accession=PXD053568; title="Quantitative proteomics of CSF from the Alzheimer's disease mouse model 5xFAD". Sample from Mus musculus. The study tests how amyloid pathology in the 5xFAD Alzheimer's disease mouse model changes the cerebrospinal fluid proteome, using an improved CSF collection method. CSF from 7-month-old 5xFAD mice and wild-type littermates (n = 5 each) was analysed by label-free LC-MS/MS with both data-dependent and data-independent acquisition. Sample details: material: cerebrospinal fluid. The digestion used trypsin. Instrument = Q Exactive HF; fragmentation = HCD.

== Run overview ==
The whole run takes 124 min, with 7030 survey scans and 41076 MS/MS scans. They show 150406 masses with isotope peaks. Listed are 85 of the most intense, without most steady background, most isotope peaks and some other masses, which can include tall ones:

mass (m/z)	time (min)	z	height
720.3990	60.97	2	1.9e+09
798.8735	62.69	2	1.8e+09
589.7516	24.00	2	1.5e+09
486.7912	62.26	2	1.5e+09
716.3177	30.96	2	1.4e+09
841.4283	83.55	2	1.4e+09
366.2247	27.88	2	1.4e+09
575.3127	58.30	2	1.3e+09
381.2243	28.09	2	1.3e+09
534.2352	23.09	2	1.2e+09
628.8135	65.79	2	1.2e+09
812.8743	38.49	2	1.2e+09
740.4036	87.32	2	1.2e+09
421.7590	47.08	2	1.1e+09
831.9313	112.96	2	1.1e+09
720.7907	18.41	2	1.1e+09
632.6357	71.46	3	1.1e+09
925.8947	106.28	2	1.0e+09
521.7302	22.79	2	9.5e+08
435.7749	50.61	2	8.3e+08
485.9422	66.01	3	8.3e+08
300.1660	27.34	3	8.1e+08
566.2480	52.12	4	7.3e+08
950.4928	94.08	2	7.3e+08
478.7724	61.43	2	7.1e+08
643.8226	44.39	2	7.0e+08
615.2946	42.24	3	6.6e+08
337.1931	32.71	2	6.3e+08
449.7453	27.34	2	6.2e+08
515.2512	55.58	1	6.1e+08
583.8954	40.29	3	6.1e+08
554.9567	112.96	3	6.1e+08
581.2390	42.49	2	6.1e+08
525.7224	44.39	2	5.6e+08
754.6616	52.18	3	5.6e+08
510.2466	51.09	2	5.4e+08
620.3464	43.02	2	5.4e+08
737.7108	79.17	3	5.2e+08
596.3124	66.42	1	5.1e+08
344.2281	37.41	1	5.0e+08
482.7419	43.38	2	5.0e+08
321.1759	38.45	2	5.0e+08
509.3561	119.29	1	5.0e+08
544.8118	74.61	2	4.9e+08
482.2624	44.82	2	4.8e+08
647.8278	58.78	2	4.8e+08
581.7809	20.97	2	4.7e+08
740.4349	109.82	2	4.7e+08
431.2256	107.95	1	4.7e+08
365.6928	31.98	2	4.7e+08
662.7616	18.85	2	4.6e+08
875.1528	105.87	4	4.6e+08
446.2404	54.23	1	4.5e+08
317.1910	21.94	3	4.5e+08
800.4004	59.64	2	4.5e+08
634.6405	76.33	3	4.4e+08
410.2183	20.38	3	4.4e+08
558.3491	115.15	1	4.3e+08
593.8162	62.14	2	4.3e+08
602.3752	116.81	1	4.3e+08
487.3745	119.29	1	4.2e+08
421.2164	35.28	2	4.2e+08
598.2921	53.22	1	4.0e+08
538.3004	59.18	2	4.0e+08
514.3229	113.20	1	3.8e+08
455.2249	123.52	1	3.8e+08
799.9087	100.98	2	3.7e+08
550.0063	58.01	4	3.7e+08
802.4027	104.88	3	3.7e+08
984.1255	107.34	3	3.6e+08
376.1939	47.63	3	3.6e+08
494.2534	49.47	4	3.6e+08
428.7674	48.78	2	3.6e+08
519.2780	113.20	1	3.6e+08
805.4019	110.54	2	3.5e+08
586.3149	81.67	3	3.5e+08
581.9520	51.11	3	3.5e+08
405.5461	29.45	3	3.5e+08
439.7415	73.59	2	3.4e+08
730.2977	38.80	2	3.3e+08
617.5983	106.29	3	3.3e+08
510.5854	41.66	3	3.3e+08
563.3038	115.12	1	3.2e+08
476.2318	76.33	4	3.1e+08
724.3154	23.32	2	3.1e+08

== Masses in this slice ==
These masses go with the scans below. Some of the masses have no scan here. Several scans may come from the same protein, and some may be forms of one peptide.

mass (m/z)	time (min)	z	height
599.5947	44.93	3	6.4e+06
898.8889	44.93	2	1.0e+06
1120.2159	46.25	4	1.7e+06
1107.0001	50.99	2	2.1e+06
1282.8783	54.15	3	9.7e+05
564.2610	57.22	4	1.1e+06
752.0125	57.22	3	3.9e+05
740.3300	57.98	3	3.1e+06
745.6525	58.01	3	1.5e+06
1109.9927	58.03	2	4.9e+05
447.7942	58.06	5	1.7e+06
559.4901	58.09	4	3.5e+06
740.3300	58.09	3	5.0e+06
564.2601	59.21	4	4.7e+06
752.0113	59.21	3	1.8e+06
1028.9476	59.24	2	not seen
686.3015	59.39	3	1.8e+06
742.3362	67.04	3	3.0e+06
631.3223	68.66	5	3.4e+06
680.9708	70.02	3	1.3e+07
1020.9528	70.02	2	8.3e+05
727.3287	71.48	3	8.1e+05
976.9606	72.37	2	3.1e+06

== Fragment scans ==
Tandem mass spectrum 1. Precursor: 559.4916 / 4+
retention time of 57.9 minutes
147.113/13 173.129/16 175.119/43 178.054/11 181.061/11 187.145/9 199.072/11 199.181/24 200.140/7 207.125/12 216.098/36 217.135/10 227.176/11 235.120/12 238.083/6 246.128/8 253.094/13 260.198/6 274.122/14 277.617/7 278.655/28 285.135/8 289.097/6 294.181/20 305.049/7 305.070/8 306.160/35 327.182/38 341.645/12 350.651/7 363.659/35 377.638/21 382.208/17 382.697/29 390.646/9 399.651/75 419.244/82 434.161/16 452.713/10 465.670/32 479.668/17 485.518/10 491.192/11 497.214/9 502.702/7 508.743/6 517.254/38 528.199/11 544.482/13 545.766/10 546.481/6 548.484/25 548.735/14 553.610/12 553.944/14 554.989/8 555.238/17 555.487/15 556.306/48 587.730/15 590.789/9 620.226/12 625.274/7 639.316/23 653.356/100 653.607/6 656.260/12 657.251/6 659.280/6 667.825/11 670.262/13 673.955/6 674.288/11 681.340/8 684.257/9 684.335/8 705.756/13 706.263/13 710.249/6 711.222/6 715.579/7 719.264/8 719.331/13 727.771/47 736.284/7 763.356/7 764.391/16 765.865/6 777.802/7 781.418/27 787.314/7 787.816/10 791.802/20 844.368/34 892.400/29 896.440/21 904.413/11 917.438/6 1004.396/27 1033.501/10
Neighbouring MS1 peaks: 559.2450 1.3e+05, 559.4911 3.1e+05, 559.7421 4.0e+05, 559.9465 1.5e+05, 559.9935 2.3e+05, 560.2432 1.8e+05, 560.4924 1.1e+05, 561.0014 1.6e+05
Fragment annotation:
175.119,y1
306.160,y2
419.244,y3
556.306,y4
278.655,y4^2
653.356,y5
327.182,y5^2
781.418,y6
896.440,y7
1033.501,y8
517.254,y8^2
590.789,y9^2
639.316,y10^2
719.331,y11^2
673.955,y16^3
216.098,b2
670.262,b11^2
727.771,b12^2
791.802,b13^2
764.391,y6-NH3
382.697,y6-NH3^2
508.743,y8-NH3^2
199.072,b2-NH3
719.264,b12-NH3^2
554.989,precursor-H2O^4
555.238,precursor-NH3^4
207.125,int PH-CO
235.120,int PH
253.094,int HD
285.135,int FH
497.214,int PFHD
625.274,int PFHDQ
555.487,precursor-NH3^4 isotope
674.288,y16^3 isotope
Sequence: SQTNLTDC[Carbamidomethyl]PFHDQPHLMR and a calcium ion in place of two protons (+37.947 Da), position not fixed by the fragments, very likely
Source protein: Cystatin-C (Cst3, P21460)

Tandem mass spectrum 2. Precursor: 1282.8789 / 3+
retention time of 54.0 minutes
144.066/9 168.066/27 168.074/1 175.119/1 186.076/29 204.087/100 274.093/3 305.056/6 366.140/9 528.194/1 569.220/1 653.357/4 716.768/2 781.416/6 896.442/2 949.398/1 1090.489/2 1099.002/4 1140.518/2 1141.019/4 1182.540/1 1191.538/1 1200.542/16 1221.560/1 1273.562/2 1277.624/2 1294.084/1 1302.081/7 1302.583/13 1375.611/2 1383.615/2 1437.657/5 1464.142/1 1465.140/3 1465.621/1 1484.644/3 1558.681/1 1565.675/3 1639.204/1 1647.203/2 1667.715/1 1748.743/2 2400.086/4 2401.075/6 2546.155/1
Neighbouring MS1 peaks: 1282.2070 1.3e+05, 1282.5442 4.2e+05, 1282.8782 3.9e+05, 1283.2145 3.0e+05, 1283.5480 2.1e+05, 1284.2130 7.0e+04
Fragment annotation:
175.119,y1
653.357,y5
781.416,y6
896.442,y7
1277.624,y10
1437.657,y11
144.066,oxonium HexNAc fragment
168.066,oxonium HexNAc-2H2O
186.076,oxonium HexNAc-H2O
204.087,oxonium HexNAc
366.140,oxonium HexHexNAc
528.194,oxonium Hex2HexNAc
1099.002,Y0^2
1200.542,Y1^2
1273.562,Y1+Fuc^2
1302.081,Y2^2
1464.142,Y4^2
2400.086,Y1
2546.155,Y1+Fuc
1302.583,Y2^2 isotope
2401.075,Y1 isotope
Sequence: SQTN[Glycan:HexNAc5Hex3Fuc1]LTDC[Carbamidomethyl]PFHDQPHLMR as its M+2 isotope, very likely
Source protein: Cystatin-C (Cst3, P21460)

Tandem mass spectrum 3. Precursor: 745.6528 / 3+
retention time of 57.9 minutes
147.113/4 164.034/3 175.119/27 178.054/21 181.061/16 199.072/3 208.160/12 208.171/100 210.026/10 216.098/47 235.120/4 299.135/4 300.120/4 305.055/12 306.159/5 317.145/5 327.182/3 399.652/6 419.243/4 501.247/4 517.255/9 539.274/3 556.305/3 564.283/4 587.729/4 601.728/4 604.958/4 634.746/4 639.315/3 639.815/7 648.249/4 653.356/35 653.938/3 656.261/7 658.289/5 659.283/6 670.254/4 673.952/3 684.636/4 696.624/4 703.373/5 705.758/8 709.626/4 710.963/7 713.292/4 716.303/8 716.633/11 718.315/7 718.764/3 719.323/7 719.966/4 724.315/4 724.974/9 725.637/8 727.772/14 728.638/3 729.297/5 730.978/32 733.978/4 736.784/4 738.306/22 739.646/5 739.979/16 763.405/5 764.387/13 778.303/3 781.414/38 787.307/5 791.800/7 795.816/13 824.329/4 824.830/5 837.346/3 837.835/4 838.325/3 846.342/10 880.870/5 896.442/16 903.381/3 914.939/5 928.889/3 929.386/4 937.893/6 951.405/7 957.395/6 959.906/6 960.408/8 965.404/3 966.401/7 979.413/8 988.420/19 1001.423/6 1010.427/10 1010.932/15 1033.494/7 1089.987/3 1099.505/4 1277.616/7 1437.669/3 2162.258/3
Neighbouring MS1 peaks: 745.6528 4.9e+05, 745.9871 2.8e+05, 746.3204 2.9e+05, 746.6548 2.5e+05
Same neutral mass as scan 1, in a different charge state and at about the same time. Recurring here: that scan's y5^2, y6, y7, y8, y8^2, y10^2, y11^2 and y16^3.
Fragment annotation:
175.119,y1
306.159,y2
419.243,y3
556.305,y4
653.356,y5
327.182,y5^2
781.414,y6
896.442,y7
1033.494,y8
517.255,y8^2
1277.616,y10
639.315,y10^2
719.323,y11^2
795.816,y12^2
846.342,y13^2
959.906,y15^2
1010.427,y16^2
673.952,y16^3
216.098,b2
317.145,b3
670.254,b11^2
727.772,b12^2
791.800,b13^2
965.404,b16^2
539.274,y4-NH3
764.387,y6-NH3
787.307,y12-NH3^2
837.835,y13-NH3^2
1001.423,y16-H2O^2
199.072,b2-NH3
299.135,b3-H2O
300.120,b3-NH3
718.764,b12-H2O^2
739.646,precursor-H2O^3
739.979,precursor-NH3^3
235.120,int PH
960.408,y15^2 isotope
1010.932,y16^2 isotope
Sequence: SQTNLTDC[Carbamidomethyl]PFHDQPHLMR plus a calcium ion in place of two protons (+37.947 Da), site not determined, very likely
Source protein: Cystatin-C (Cst3, P21460)

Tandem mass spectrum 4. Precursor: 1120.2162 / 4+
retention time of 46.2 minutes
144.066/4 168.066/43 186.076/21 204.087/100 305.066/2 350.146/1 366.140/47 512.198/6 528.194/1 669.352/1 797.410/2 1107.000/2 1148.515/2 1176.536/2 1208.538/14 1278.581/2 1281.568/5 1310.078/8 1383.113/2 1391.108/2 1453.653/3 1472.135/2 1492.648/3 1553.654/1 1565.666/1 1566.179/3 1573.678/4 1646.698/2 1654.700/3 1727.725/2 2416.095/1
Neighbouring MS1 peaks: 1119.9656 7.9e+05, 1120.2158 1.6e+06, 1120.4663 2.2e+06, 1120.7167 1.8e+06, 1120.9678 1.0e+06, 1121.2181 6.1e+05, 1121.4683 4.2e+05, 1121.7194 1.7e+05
Fragment annotation: nothing assigned
Sequence: no peptide assigned

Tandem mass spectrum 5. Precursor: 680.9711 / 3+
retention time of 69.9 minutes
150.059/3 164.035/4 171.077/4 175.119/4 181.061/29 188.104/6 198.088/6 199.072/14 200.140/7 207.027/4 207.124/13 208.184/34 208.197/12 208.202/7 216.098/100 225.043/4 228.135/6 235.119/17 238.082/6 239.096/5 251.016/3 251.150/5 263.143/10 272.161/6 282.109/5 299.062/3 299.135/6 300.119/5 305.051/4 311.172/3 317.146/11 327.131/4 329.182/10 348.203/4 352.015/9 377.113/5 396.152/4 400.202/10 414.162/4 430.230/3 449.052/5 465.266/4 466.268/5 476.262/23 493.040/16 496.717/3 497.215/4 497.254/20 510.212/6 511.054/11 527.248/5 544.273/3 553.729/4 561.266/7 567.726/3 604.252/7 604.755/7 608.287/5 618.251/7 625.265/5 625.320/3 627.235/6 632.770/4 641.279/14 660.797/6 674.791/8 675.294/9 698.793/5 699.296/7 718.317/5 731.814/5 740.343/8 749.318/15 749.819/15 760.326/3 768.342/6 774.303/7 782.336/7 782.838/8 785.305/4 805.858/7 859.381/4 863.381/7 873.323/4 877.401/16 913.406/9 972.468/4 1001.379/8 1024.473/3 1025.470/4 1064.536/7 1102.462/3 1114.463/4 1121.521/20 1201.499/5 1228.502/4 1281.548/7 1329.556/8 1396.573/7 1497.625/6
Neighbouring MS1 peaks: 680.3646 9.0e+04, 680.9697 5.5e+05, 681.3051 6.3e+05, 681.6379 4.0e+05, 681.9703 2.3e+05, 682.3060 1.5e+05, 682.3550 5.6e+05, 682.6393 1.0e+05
Relative to scan 3, this peptide measures about 194.05 Da lighter. Recurring here: that scan's b2 and b3. Shifted by that mass, divided by the ion's charge: that scan's y12^2 to 698.793 (y11^2 here), y13^2 to 749.318 (y12^2 here), y16^2 to 913.406 (y15^2 here).
Fragment annotation:
150.059,y1
263.143,y2
400.202,y3
497.254,y4
625.320,y5
740.343,y6
877.401,y7
1024.473,y8
1121.521,y9
561.266,y9^2
1281.548,y10
641.279,y10^2
1396.573,y11
698.793,y11^2
1497.625,y12
749.318,y12^2
805.858,y13^2
913.406,y15^2
216.098,b2
317.146,b3
544.273,b5
608.287,y5-NH3
859.381,y7-H2O
632.770,y10-NH3^2
198.088,b2-H2O
199.072,b2-NH3
299.135,b3-H2O
300.119,b3-NH3
414.162,b4-NH3
527.248,b5-NH3
188.104,a2
675.294,precursor-NH3^3
200.140,int NL-CO
207.124,int PH-CO
228.135,int NL
235.119,int PH
251.150,int HL
311.172,int TNL-H2O
329.182,int TNL
348.203,int PHL
377.113,int TDC[Carbamidomethyl]
430.230,int TNLT
476.262,int QPHL
497.215,int PFHD
699.296,y11^2 isotope
749.819,y12^2 isotope
1025.470,y8 isotope
Sequence: SQTNLTDC[Carbamidomethyl]PFHDQPHLM, near certain
Source protein: Cystatin-C (Cst3, P21460)

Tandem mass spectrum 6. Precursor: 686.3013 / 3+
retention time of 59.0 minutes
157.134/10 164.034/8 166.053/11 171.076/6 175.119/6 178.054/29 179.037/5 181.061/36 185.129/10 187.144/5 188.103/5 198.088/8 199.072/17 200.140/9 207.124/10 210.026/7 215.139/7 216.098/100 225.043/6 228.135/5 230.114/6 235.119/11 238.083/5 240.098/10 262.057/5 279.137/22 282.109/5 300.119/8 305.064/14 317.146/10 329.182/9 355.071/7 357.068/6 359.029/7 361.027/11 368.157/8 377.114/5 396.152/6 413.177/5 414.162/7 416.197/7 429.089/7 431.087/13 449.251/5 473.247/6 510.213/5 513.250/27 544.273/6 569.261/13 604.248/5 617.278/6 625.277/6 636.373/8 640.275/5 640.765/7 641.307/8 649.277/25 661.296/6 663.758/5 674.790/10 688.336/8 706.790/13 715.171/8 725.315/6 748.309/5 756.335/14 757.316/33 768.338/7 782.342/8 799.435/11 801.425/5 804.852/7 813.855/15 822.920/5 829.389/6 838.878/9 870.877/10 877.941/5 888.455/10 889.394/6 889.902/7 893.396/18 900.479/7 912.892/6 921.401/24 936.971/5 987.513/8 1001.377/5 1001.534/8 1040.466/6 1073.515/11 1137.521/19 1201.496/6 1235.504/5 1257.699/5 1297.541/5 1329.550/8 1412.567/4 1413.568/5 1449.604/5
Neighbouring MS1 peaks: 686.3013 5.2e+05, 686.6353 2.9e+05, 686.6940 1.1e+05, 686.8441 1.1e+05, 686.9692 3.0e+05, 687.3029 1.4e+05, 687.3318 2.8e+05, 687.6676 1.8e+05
Against scan 5, the neutral mass is about 15.99 Da heavier. Recurring here: that scan's b2, b3 and b5. Moved by the same mass: scan 5's y1 to 166.053, y2 to 279.137, y3 to 416.197, y4 to 513.250, y5 to 641.307.
Fragment annotation:
166.053,y1
279.137,y2
416.197,y3
513.250,y4
641.307,y5
756.335,y6
893.396,y7
1040.466,y8
1137.521,y9
569.261,y9^2
1297.541,y10
649.277,y10^2
1412.567,y11
706.790,y11^2
757.316,y12^2
813.855,y13^2
870.877,y14^2
921.401,y15^2
216.098,b2
317.146,b3
544.273,b5
215.139,y2-CH4SO
449.251,y4-CH4SO
1073.515,y9-CH4SO
617.278,y10-CH4SO^2
640.275,y10-H2O^2
640.765,y10-NH3^2
674.790,y11-CH4SO^2
725.315,y12-CH4SO^2
748.309,y12-H2O^2
804.852,y13-H2O^2
838.878,y14-CH4SO^2
912.892,y15-NH3^2
198.088,b2-H2O
199.072,b2-NH3
300.119,b3-NH3
413.177,b4-H2O
414.162,b4-NH3
188.103,a2
200.140,int NL-CO
207.124,int PH-CO
228.135,int NL
230.114,int QT
235.119,int PH
329.182,int TNL
377.114,int TDC[Carbamidomethyl]
625.277,int PFHDQ
1413.568,y11 isotope
Sequence: SQTNLTDC[Carbamidomethyl]PFHDQPHLM[Oxidation], near certain
Source protein: Cystatin-C (Cst3, P21460)

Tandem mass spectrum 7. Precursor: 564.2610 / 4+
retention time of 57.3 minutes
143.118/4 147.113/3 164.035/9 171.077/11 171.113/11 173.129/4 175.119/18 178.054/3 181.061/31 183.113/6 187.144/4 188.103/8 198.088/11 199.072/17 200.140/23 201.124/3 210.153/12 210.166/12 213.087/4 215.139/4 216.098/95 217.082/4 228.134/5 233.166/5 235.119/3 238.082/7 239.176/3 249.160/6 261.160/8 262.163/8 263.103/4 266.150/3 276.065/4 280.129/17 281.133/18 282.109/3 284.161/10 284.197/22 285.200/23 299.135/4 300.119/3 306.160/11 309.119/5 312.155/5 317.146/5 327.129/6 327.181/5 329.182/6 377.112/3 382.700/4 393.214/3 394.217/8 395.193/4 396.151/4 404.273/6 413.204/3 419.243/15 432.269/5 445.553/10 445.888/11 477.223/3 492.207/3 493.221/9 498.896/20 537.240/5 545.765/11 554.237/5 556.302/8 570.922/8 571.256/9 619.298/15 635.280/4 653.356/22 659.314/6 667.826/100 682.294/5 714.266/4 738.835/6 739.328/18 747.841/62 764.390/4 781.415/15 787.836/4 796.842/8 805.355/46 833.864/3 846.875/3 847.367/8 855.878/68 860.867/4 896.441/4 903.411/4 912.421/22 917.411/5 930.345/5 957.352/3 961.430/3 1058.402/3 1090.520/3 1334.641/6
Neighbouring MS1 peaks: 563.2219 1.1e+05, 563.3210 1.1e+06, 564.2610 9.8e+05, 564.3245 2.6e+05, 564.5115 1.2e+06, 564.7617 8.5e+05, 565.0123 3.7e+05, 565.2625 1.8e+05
Relative to scan 1, the neutral mass is about 19.08 Da heavier. The peaks in common include that scan's y1, y2, y3, y4, y5, y5^2, y6 and y7.
Fragment annotation:
175.119,y1
306.160,y2
419.243,y3
556.302,y4
653.356,y5
327.181,y5^2
781.415,y6
896.441,y7
1090.520,y8
545.765,y8^2
619.298,y9^2
413.204,y9^3
1334.641,y10
667.826,y10^2
445.553,y10^3
747.841,y11^2
498.896,y11^3
805.355,y12^2
537.240,y12^3
855.878,y13^2
570.922,y13^3
912.421,y14^2
216.098,b2
317.146,b3
764.390,y6-NH3
382.700,y6-NH3^2
659.314,y10-NH3^2
738.835,y11-H2O^2
739.328,y11-NH3^2
796.842,y12-NH3^2
846.875,y13-H2O^2
847.367,y13-NH3^2
903.411,y14-H2O^2
198.088,b2-H2O
199.072,b2-NH3
299.135,b3-H2O
300.119,b3-NH3
188.103,a2
187.144,int LT-CO
200.140,int NL-CO
215.139,int LT
217.082,int TD
228.134,int NL
235.119,int PH
276.065,int DC[Carbamidomethyl]
329.182,int TNL
377.112,int TDC[Carbamidomethyl]
554.237,int PFH[Carbamidomethyl]D
682.294,int PFH[Carbamidomethyl]DQ
445.888,y10^3 isotope
571.256,y13^3 isotope
Sequence: SQTNLTDC[Carbamidomethyl]PFH[Carbamidomethyl]DQPHLMR, very likely
Source protein: Cystatin-C (Cst3, P21460)

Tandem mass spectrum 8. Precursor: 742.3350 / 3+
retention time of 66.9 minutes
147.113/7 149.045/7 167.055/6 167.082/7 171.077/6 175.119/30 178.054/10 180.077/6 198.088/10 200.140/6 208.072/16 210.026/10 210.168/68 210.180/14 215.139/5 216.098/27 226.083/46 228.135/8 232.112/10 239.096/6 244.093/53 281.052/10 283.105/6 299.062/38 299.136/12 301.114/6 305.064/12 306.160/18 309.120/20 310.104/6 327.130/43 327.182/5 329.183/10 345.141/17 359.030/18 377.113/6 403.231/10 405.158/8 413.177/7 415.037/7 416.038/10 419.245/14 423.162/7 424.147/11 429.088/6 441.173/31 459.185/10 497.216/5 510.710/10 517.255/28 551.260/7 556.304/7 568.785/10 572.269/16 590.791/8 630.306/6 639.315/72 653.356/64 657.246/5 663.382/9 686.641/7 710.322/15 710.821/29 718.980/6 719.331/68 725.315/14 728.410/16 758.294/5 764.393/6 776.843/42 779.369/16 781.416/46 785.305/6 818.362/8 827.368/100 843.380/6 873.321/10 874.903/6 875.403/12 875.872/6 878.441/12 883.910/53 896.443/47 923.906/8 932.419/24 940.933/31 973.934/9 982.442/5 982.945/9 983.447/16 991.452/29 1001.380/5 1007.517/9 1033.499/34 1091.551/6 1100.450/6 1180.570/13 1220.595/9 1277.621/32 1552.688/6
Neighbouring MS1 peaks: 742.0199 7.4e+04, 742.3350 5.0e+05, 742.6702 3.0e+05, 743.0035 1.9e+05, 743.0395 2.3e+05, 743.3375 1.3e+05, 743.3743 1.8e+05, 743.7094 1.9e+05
Relative to scan 7, the neutral mass is about 29.03 Da lighter. Recurring here: that scan's y1, y2, y3, y4, y5, y5^2, y6 and y7.
Fragment annotation:
175.119,y1
306.160,y2
419.245,y3
556.304,y4
653.356,y5
327.182,y5^2
781.416,y6
896.443,y7
1033.499,y8
517.255,y8^2
1180.570,y9
590.791,y9^2
1277.621,y10
639.315,y10^2
719.331,y11^2
1552.688,y12
776.843,y12^2
827.368,y13^2
883.910,y14^2
940.933,y15^2
991.452,y16^2
244.093,b2
345.141,b3
459.185,b4
572.269,b5
764.393,y6-NH3
630.306,y10-H2O^2
710.322,y11-H2O^2
710.821,y11-NH3^2
818.362,y13-H2O^2
874.903,y14-H2O^2
875.403,y14-NH3^2
932.419,y15-NH3^2
982.442,y16-H2O^2
982.945,y16-NH3^2
226.083,b2-H2O
327.130,b3-H2O
441.173,b4-H2O
216.098,a2
200.140,int NL-CO
215.139,int LT
228.135,int NL
329.183,int TNL
377.113,int TDC[Carbamidomethyl]
405.158,int C[Carbamidomethyl]PF
497.216,int PFHD
983.447,y16-NH3^2 isotope
Sequence: [Formyl]-SQTNLTDC[Carbamidomethyl]PFHDQPHLMR, very likely
Source protein: Cystatin-C (Cst3, P21460)

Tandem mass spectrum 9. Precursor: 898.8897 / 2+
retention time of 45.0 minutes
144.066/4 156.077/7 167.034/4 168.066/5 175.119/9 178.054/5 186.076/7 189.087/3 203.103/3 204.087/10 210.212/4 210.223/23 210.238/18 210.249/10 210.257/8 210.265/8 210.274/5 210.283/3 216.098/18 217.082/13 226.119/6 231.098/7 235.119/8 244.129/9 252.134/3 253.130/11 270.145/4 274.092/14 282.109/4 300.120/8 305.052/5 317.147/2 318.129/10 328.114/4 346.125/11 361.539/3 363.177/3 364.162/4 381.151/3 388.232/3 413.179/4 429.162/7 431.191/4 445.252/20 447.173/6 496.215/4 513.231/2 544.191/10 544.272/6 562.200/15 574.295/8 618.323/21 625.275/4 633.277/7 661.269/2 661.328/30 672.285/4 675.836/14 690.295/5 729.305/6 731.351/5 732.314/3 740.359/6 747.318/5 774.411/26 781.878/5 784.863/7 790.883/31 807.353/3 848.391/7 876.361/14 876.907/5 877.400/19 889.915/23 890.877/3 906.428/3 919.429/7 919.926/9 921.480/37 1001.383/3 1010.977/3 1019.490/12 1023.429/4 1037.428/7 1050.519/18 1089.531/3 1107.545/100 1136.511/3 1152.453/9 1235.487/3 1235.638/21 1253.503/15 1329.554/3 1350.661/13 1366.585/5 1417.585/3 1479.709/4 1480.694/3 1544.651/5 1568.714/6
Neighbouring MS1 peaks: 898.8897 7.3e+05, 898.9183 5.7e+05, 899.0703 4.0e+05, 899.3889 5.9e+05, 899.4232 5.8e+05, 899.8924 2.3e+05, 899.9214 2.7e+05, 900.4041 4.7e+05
Against scan 5, the neutral mass is about 244.13 Da lighter. Shared peaks include that scan's b2, b3 and b5. Shifted by that mass: that scan's y3 to 156.077 (y1 here), y4 to 253.130 (y2 here), y6 to 496.215 (y4 here), y7 to 633.277 (y5 here), y9 to 877.400 (y7 here).
Fragment annotation:
156.077,y1
253.130,y2
496.215,y4
633.277,y5
877.400,y7
1037.428,y8
1152.453,y9
1253.503,y10
1366.585,y11
216.098,b2
317.147,b3
431.191,b4
544.272,b5
1544.651,b13
235.119,y2-H2O
363.177,y3-H2O
364.162,y3-NH3
1235.487,y10-H2O
732.314,y12-NH3^2
300.120,b3-NH3
413.179,b4-H2O
Sequence: SQTNLTDC[Carbamidomethyl]PFHDQPH, near certain
Source protein: Cystatin-C (Cst3, P21460)

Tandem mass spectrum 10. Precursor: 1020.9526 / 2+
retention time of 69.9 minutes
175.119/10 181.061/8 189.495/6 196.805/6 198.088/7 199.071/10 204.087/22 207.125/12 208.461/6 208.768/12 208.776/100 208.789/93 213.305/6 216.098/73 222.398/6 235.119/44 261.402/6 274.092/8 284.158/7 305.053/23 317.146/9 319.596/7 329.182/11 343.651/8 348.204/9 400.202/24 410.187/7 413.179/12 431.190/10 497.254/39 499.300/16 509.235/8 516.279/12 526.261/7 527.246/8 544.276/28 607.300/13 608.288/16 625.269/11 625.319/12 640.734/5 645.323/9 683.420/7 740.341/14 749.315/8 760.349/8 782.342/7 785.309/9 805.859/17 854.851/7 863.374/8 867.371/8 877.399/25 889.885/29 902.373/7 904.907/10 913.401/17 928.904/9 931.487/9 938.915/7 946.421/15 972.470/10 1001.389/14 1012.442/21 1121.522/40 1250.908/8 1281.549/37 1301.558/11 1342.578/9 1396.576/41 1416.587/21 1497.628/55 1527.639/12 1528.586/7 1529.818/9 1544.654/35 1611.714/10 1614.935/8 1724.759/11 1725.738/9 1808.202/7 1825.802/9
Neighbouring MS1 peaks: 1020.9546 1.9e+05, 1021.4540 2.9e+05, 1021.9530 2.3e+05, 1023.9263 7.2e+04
Same neutral mass as scan 5, in a different charge state and at about the same time. Shared peaks include scan 5's y7, y9, y10, y11, y12, y12^2, y13^2 and y15^2.
Fragment annotation:
400.202,y3
497.254,y4
625.319,y5
740.341,y6
877.399,y7
1121.522,y9
1281.549,y10
1396.576,y11
1497.628,y12
749.315,y12^2
805.859,y13^2
1724.759,y14
1825.802,y15
913.401,y15^2
216.098,b2
317.146,b3
431.190,b4
544.276,b5
645.323,b6
760.349,b7
1301.558,b11
1416.587,b12
1544.654,b13
889.885,b15^2
946.421,b16^2
608.288,y5-NH3
198.088,b2-H2O
199.071,b2-NH3
413.179,b4-H2O
526.261,b5-H2O
527.246,b5-NH3
902.373,b8-H2O
1527.639,b13-NH3
516.279,a5
1012.442,precursor-NH3^2
207.125,int PH-CO
235.119,int PH
329.182,int TNL
348.204,int PHL
Sequence: SQTNLTDC[Carbamidomethyl]PFHDQPHLM, near certain
Source protein: Cystatin-C (Cst3, P21460)

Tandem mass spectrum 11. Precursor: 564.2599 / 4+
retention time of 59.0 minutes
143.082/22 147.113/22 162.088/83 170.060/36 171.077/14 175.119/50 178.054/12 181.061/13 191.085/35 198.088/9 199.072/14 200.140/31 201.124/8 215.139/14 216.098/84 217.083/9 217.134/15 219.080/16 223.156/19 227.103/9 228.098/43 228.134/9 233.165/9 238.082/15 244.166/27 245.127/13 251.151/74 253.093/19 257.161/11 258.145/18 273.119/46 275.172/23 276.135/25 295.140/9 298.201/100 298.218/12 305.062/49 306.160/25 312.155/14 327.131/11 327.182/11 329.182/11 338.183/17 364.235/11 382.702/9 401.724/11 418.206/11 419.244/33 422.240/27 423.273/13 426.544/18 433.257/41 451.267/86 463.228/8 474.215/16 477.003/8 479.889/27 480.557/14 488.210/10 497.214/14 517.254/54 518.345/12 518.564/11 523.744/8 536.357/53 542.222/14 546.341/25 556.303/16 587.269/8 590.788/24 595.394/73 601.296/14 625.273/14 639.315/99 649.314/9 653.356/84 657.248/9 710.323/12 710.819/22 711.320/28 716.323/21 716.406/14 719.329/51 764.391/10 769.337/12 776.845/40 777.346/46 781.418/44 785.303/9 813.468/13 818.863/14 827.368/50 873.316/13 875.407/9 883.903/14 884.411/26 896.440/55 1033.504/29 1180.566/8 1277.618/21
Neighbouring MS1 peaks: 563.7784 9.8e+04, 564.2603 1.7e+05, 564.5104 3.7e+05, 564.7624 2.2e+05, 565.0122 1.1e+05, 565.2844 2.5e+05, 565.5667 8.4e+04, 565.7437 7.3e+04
Fragment annotation: nothing assigned
Sequence: not identified

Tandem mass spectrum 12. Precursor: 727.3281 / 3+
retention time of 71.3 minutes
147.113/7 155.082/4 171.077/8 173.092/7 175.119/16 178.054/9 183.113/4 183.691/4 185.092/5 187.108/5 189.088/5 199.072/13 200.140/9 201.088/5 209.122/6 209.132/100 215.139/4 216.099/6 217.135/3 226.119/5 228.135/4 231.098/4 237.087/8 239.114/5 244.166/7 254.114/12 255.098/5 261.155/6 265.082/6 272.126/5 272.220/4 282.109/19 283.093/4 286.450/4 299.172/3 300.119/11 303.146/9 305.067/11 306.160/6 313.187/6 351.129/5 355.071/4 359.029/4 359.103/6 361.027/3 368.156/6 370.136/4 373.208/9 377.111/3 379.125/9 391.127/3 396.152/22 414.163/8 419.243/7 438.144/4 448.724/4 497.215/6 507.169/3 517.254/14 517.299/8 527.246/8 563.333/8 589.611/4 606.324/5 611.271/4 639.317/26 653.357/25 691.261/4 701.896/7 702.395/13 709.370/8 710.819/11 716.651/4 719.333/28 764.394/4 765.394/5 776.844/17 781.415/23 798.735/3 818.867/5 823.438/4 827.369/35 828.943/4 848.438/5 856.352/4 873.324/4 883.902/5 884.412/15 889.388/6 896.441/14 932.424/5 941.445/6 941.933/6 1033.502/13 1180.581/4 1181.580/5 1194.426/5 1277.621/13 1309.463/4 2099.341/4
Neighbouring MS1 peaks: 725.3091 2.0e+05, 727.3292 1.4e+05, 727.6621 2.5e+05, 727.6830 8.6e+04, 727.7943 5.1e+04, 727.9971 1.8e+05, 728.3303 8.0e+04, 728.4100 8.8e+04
Fragment annotation:
175.119,y1
306.160,y2
419.243,y3
653.357,y5
781.415,y6
896.441,y7
448.724,y7^2
1033.502,y8
517.254,y8^2
1180.581,y9
1277.621,y10
639.317,y10^2
719.333,y11^2
776.844,y12^2
827.369,y13^2
883.902,y14^2
199.072,b2
300.119,b3
414.163,b4
527.246,b5
764.394,y6-NH3
710.819,y11-NH3^2
932.424,y15-NH3^2
282.109,b3-H2O
283.093,b3-NH3
396.152,b4-H2O
611.271,b6-NH3
171.077,a2
272.126,a3
200.140,int NL-CO
215.139,int LT
216.099,int TN
226.119,int QP
228.135,int NL
359.103,int TDC[Carbamidomethyl]-H2O
377.111,int TDC[Carbamidomethyl]
497.215,int PFHD
1181.580,y9 isotope
Sequence: SQ[Ammonia-loss]TNLTDC[Carbamidomethyl]PFHDQPHLMR, toss-up or SQTN[Ammonia-loss]LTDC[Carbamidomethyl]PFHDQPHLMR, long shot
Localization is not certain.
Source protein: Cystatin-C (Cst3, P21460), if the peptide is right

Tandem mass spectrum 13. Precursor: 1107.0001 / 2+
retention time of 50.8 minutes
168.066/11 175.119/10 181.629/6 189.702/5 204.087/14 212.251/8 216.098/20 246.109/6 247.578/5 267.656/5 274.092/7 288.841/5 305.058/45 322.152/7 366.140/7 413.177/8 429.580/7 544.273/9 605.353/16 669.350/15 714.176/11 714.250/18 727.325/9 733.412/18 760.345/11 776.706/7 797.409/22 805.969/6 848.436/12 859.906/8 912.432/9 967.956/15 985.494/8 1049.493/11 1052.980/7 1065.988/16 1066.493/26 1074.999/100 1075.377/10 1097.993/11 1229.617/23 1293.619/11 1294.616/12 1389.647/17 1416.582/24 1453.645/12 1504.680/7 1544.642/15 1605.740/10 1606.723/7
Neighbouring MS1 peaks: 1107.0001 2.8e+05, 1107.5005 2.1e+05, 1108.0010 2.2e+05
Compared with scan 7, this peptide measures about 41.03 Da lighter. Recurring here: that scan's b2 and y1. Shifted by that mass, divided by the ion's charge: scan 7's y8 to 1049.493, y10 to 1293.619, y11^2 to 727.325.
Fragment annotation:
175.119,y1
322.152,y2
669.350,y5
797.409,y6
912.432,y7
1049.493,y8
1293.619,y10
1453.645,y11
727.325,y11^2
216.098,b2
544.273,b5
760.345,b7
1416.582,b12
1544.642,b13
605.353,y5-CH4SO
733.412,y6-CH4SO
848.436,y7-CH4SO
985.494,y8-CH4SO
1229.617,y10-CH4SO
1389.647,y11-CH4SO
1504.680,y12-CH4SO
413.177,b4-H2O
1074.999,precursor-CH4SO^2
1097.993,precursor-H2O^2
1294.616,y10 isotope
Sequence: SQTNLTDC[Carbamidomethyl]PFHDQPHLM[Oxidation]R, near certain
Source protein: Cystatin-C (Cst3, P21460)

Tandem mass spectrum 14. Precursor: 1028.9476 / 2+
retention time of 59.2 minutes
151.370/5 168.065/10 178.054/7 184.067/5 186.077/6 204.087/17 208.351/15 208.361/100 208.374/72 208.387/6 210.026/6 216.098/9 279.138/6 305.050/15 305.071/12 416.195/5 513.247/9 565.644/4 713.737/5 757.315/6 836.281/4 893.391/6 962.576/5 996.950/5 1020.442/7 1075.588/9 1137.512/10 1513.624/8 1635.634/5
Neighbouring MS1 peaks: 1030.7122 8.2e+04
Same neutral mass as scan 6, at another charge and at about the same time. Shared peaks include that scan's b2, y2, y3, y4, y7, y9 and y12^2.
Fragment annotation:
279.138,y2
416.195,y3
513.247,y4
893.391,y7
1137.512,y9
1513.624,y12
757.315,y12^2
216.098,b2
996.950,precursor-CH4SO^2
1020.442,precursor-NH3^2
Sequence: SQTNLTDC[Carbamidomethyl]PFHDQPHLM[Oxidation], very likely
Source protein: Cystatin-C (Cst3, P21460)

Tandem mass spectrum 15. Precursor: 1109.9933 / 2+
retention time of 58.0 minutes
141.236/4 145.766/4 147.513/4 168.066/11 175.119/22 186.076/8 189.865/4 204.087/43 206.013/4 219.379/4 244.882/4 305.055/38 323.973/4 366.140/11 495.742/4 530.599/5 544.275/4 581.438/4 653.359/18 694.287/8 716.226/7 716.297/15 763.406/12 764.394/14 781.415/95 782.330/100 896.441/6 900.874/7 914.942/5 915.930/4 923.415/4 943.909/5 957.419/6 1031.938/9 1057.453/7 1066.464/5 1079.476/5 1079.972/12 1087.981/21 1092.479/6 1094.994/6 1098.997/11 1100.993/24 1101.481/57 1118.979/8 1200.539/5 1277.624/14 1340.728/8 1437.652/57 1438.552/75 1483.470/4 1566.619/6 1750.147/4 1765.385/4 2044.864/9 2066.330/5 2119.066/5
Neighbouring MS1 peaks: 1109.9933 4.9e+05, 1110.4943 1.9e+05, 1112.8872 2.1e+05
Relative to scan 7, the neutral mass is about 35.04 Da lighter. Recurring here: that scan's y1, y5, y6 and y7.
Fragment annotation:
175.119,y1
653.359,y5
781.415,y6
896.441,y7
1277.624,y10
1437.652,y11
544.275,b5
782.330,b7
1566.619,b13
900.874,b15^2
957.419,b16^2
2044.864,b17
764.394,y6-NH3
1100.993,precursor-H2O^2
1101.481,precursor-NH3^2
Sequence: SQTNLTDC[Carbamidomethyl]PFHDQPHLMR + a sodium ion in place of a proton (+21.982 Da) (site open), very likely
Source protein: Cystatin-C (Cst3, P21460)

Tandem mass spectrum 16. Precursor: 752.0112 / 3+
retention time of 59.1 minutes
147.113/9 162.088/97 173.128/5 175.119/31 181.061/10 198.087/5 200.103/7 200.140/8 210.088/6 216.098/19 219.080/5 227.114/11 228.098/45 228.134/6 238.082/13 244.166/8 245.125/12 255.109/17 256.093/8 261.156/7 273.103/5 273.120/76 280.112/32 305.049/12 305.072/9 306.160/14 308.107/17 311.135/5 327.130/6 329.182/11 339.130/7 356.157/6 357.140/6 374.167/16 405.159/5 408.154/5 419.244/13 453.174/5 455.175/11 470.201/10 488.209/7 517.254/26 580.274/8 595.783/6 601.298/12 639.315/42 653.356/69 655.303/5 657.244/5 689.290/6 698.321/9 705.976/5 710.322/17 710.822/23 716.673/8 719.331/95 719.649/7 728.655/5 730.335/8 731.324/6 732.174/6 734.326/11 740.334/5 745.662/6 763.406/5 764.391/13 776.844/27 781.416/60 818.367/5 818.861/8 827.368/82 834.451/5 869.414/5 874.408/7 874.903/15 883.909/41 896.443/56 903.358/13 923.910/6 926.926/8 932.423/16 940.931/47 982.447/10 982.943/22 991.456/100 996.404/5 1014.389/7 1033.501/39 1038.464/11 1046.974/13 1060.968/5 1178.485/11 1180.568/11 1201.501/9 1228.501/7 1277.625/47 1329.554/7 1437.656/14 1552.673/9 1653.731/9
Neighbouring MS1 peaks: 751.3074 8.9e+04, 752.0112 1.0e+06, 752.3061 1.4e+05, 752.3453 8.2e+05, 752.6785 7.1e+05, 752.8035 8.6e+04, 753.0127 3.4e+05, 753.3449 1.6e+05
The same neutral mass as scan 7, at another charge, but 2 min later. A modification may sit on another residue here, which would move the fragments between the two sites. Recurring here: scan 7's y1, y2, y3, y5, y6 and y7.
Fragment annotation:
175.119,y1
306.160,y2
419.244,y3
653.356,y5
781.416,y6
896.443,y7
1033.501,y8
517.254,y8^2
1180.568,y9
1277.625,y10
639.315,y10^2
1437.656,y11
719.331,y11^2
1552.673,y12
776.844,y12^2
1653.731,y13
827.368,y13^2
883.909,y14^2
940.931,y15^2
991.456,y16^2
273.120,b2
374.167,b3
488.209,b4
601.298,b5
764.391,y6-NH3
710.322,y11-H2O^2
710.822,y11-NH3^2
818.367,y13-H2O^2
818.861,y13-NH3^2
874.903,y14-H2O^2
932.423,y15-NH3^2
982.447,y16-H2O^2
982.943,y16-NH3^2
1046.974,y17-NH3^2
255.109,b2-H2O
256.093,b2-NH3
356.157,b3-H2O
357.140,b3-NH3
470.201,b4-H2O
245.125,a2
198.087,int TN-H2O
200.140,int NL-CO
216.098,int TN
228.134,int NL
329.182,int TNL
405.159,int C[Carbamidomethyl]PF
Sequence: [Carbamidomethyl]-SQTNLTDC[Carbamidomethyl]PFHDQPHLMR, likely
Source protein: Cystatin-C (Cst3, P21460), if the peptide is right

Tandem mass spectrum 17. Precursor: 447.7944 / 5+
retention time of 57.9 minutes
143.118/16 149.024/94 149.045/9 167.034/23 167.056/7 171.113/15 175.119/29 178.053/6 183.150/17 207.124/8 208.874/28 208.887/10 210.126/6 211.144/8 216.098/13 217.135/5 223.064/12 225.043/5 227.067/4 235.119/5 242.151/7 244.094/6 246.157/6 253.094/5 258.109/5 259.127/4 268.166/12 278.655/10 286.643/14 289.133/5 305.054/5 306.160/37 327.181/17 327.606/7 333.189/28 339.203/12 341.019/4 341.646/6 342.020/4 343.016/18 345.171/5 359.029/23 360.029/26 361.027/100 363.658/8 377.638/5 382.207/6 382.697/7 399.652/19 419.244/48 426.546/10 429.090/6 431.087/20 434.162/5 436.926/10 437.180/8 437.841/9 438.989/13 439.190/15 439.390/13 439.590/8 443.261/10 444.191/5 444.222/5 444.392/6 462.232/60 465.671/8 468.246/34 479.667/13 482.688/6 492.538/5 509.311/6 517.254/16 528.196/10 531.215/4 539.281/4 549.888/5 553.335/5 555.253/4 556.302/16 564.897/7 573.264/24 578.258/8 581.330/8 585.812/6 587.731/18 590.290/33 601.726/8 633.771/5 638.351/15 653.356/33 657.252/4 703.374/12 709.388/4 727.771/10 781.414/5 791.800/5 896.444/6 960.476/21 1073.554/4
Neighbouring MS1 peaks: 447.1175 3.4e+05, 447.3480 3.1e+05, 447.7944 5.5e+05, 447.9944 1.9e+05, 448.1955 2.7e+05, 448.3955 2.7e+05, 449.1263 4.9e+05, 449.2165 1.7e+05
Same neutral mass as scan 3, at another charge and at about the same time. The peaks in common include scan 3's y2, y3, y4, y5, y5^2, y6, y7 and y8^2.
Fragment annotation:
175.119,y1
306.160,y2
419.244,y3
210.126,y3^2
556.302,y4
278.655,y4^2
653.356,y5
327.181,y5^2
781.414,y6
896.444,y7
517.254,y8^2
345.171,y8^3
426.546,y10^3
216.098,b2
727.771,b12^2
791.800,b13^2
289.133,y2-NH3
539.281,y4-NH3
382.697,y6-NH3^2
444.191,precursor-H2O^5
444.392,precursor-NH3^5
Sequence: SQTNLTDC[Carbamidomethyl]PFHDQPHLMR, carrying a calcium ion in place of two protons (+37.947 Da) at an undetermined site, very likely
Source protein: Cystatin-C (Cst3, P21460)

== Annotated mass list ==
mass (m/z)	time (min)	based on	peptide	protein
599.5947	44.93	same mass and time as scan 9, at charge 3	SQTNLTDC[Carbamidomethyl]PFHDQPH	Cst3
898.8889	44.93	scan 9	SQTNLTDC[Carbamidomethyl]PFHDQPH	Cst3
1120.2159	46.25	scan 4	unknown	-
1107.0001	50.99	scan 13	SQTNLTDC[Carbamidomethyl]PFHDQPHLM[Oxidation]R	Cst3
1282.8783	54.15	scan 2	SQTN[Glycan:HexNAc5Hex3Fuc1]LTDC[Carbamidomethyl]PFHDQPHLMR as its M+2 isotope	Cst3
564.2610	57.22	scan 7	SQTNLTDC[Carbamidomethyl]PFH[Carbamidomethyl]DQPHLMR	Cst3
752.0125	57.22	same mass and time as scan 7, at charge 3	SQTNLTDC[Carbamidomethyl]PFH[Carbamidomethyl]DQPHLMR	Cst3
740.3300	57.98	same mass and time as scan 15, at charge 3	SQTNLTDC[Carbamidomethyl]PFHDQPHLMR + a sodium ion in place of a proton (+21.982 Da) (site open)	Cst3
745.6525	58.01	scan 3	SQTNLTDC[Carbamidomethyl]PFHDQPHLMR and a calcium ion in place of two protons (+37.947 Da), position not fixed by the fragments	Cst3
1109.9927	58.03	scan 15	SQTNLTDC[Carbamidomethyl]PFHDQPHLMR with a sodium ion in place of a proton (+21.982 Da) (unlocalised)	Cst3
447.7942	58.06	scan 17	SQTNLTDC[Carbamidomethyl]PFHDQPHLMR with a calcium ion in place of two protons (+37.947 Da); the site is not settled	Cst3
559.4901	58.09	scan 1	SQTNLTDC[Carbamidomethyl]PFHDQPHLMR plus a calcium ion in place of two protons (+37.947 Da), site not determined	Cst3
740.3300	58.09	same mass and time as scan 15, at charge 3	SQTNLTDC[Carbamidomethyl]PFHDQPHLMR, carrying a sodium ion in place of a proton (+21.982 Da) at an undetermined site	Cst3
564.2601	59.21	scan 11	unknown	-
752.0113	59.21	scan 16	[Carbamidomethyl]-SQTNLTDC[Carbamidomethyl]PFHDQPHLMR (uncertain)	Cst3, if the peptide is right
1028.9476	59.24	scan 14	SQTNLTDC[Carbamidomethyl]PFHDQPHLM[Oxidation]	Cst3
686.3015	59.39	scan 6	SQTNLTDC[Carbamidomethyl]PFHDQPHLM[Oxidation]	Cst3
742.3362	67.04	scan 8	[Formyl]-SQTNLTDC[Carbamidomethyl]PFHDQPHLMR	Cst3
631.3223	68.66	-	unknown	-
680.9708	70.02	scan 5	SQTNLTDC[Carbamidomethyl]PFHDQPHLM	Cst3
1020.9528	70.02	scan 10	SQTNLTDC[Carbamidomethyl]PFHDQPHLM	Cst3
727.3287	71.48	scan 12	SQ[Ammonia-loss]TNLTDC[Carbamidomethyl]PFHDQPHLMR (only a guess)	Cst3, if the peptide is right
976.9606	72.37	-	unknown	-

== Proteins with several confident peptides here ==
- Scans 1, 2, 3, 5, 6, 7, 8, 9, 10, 13, 14, 15 and 17: 3 peptides of Cystatin-C (Cst3, P21460). These scans cover residues 96-113 of its 140 residues. Scans 12 and 16 may belong here too.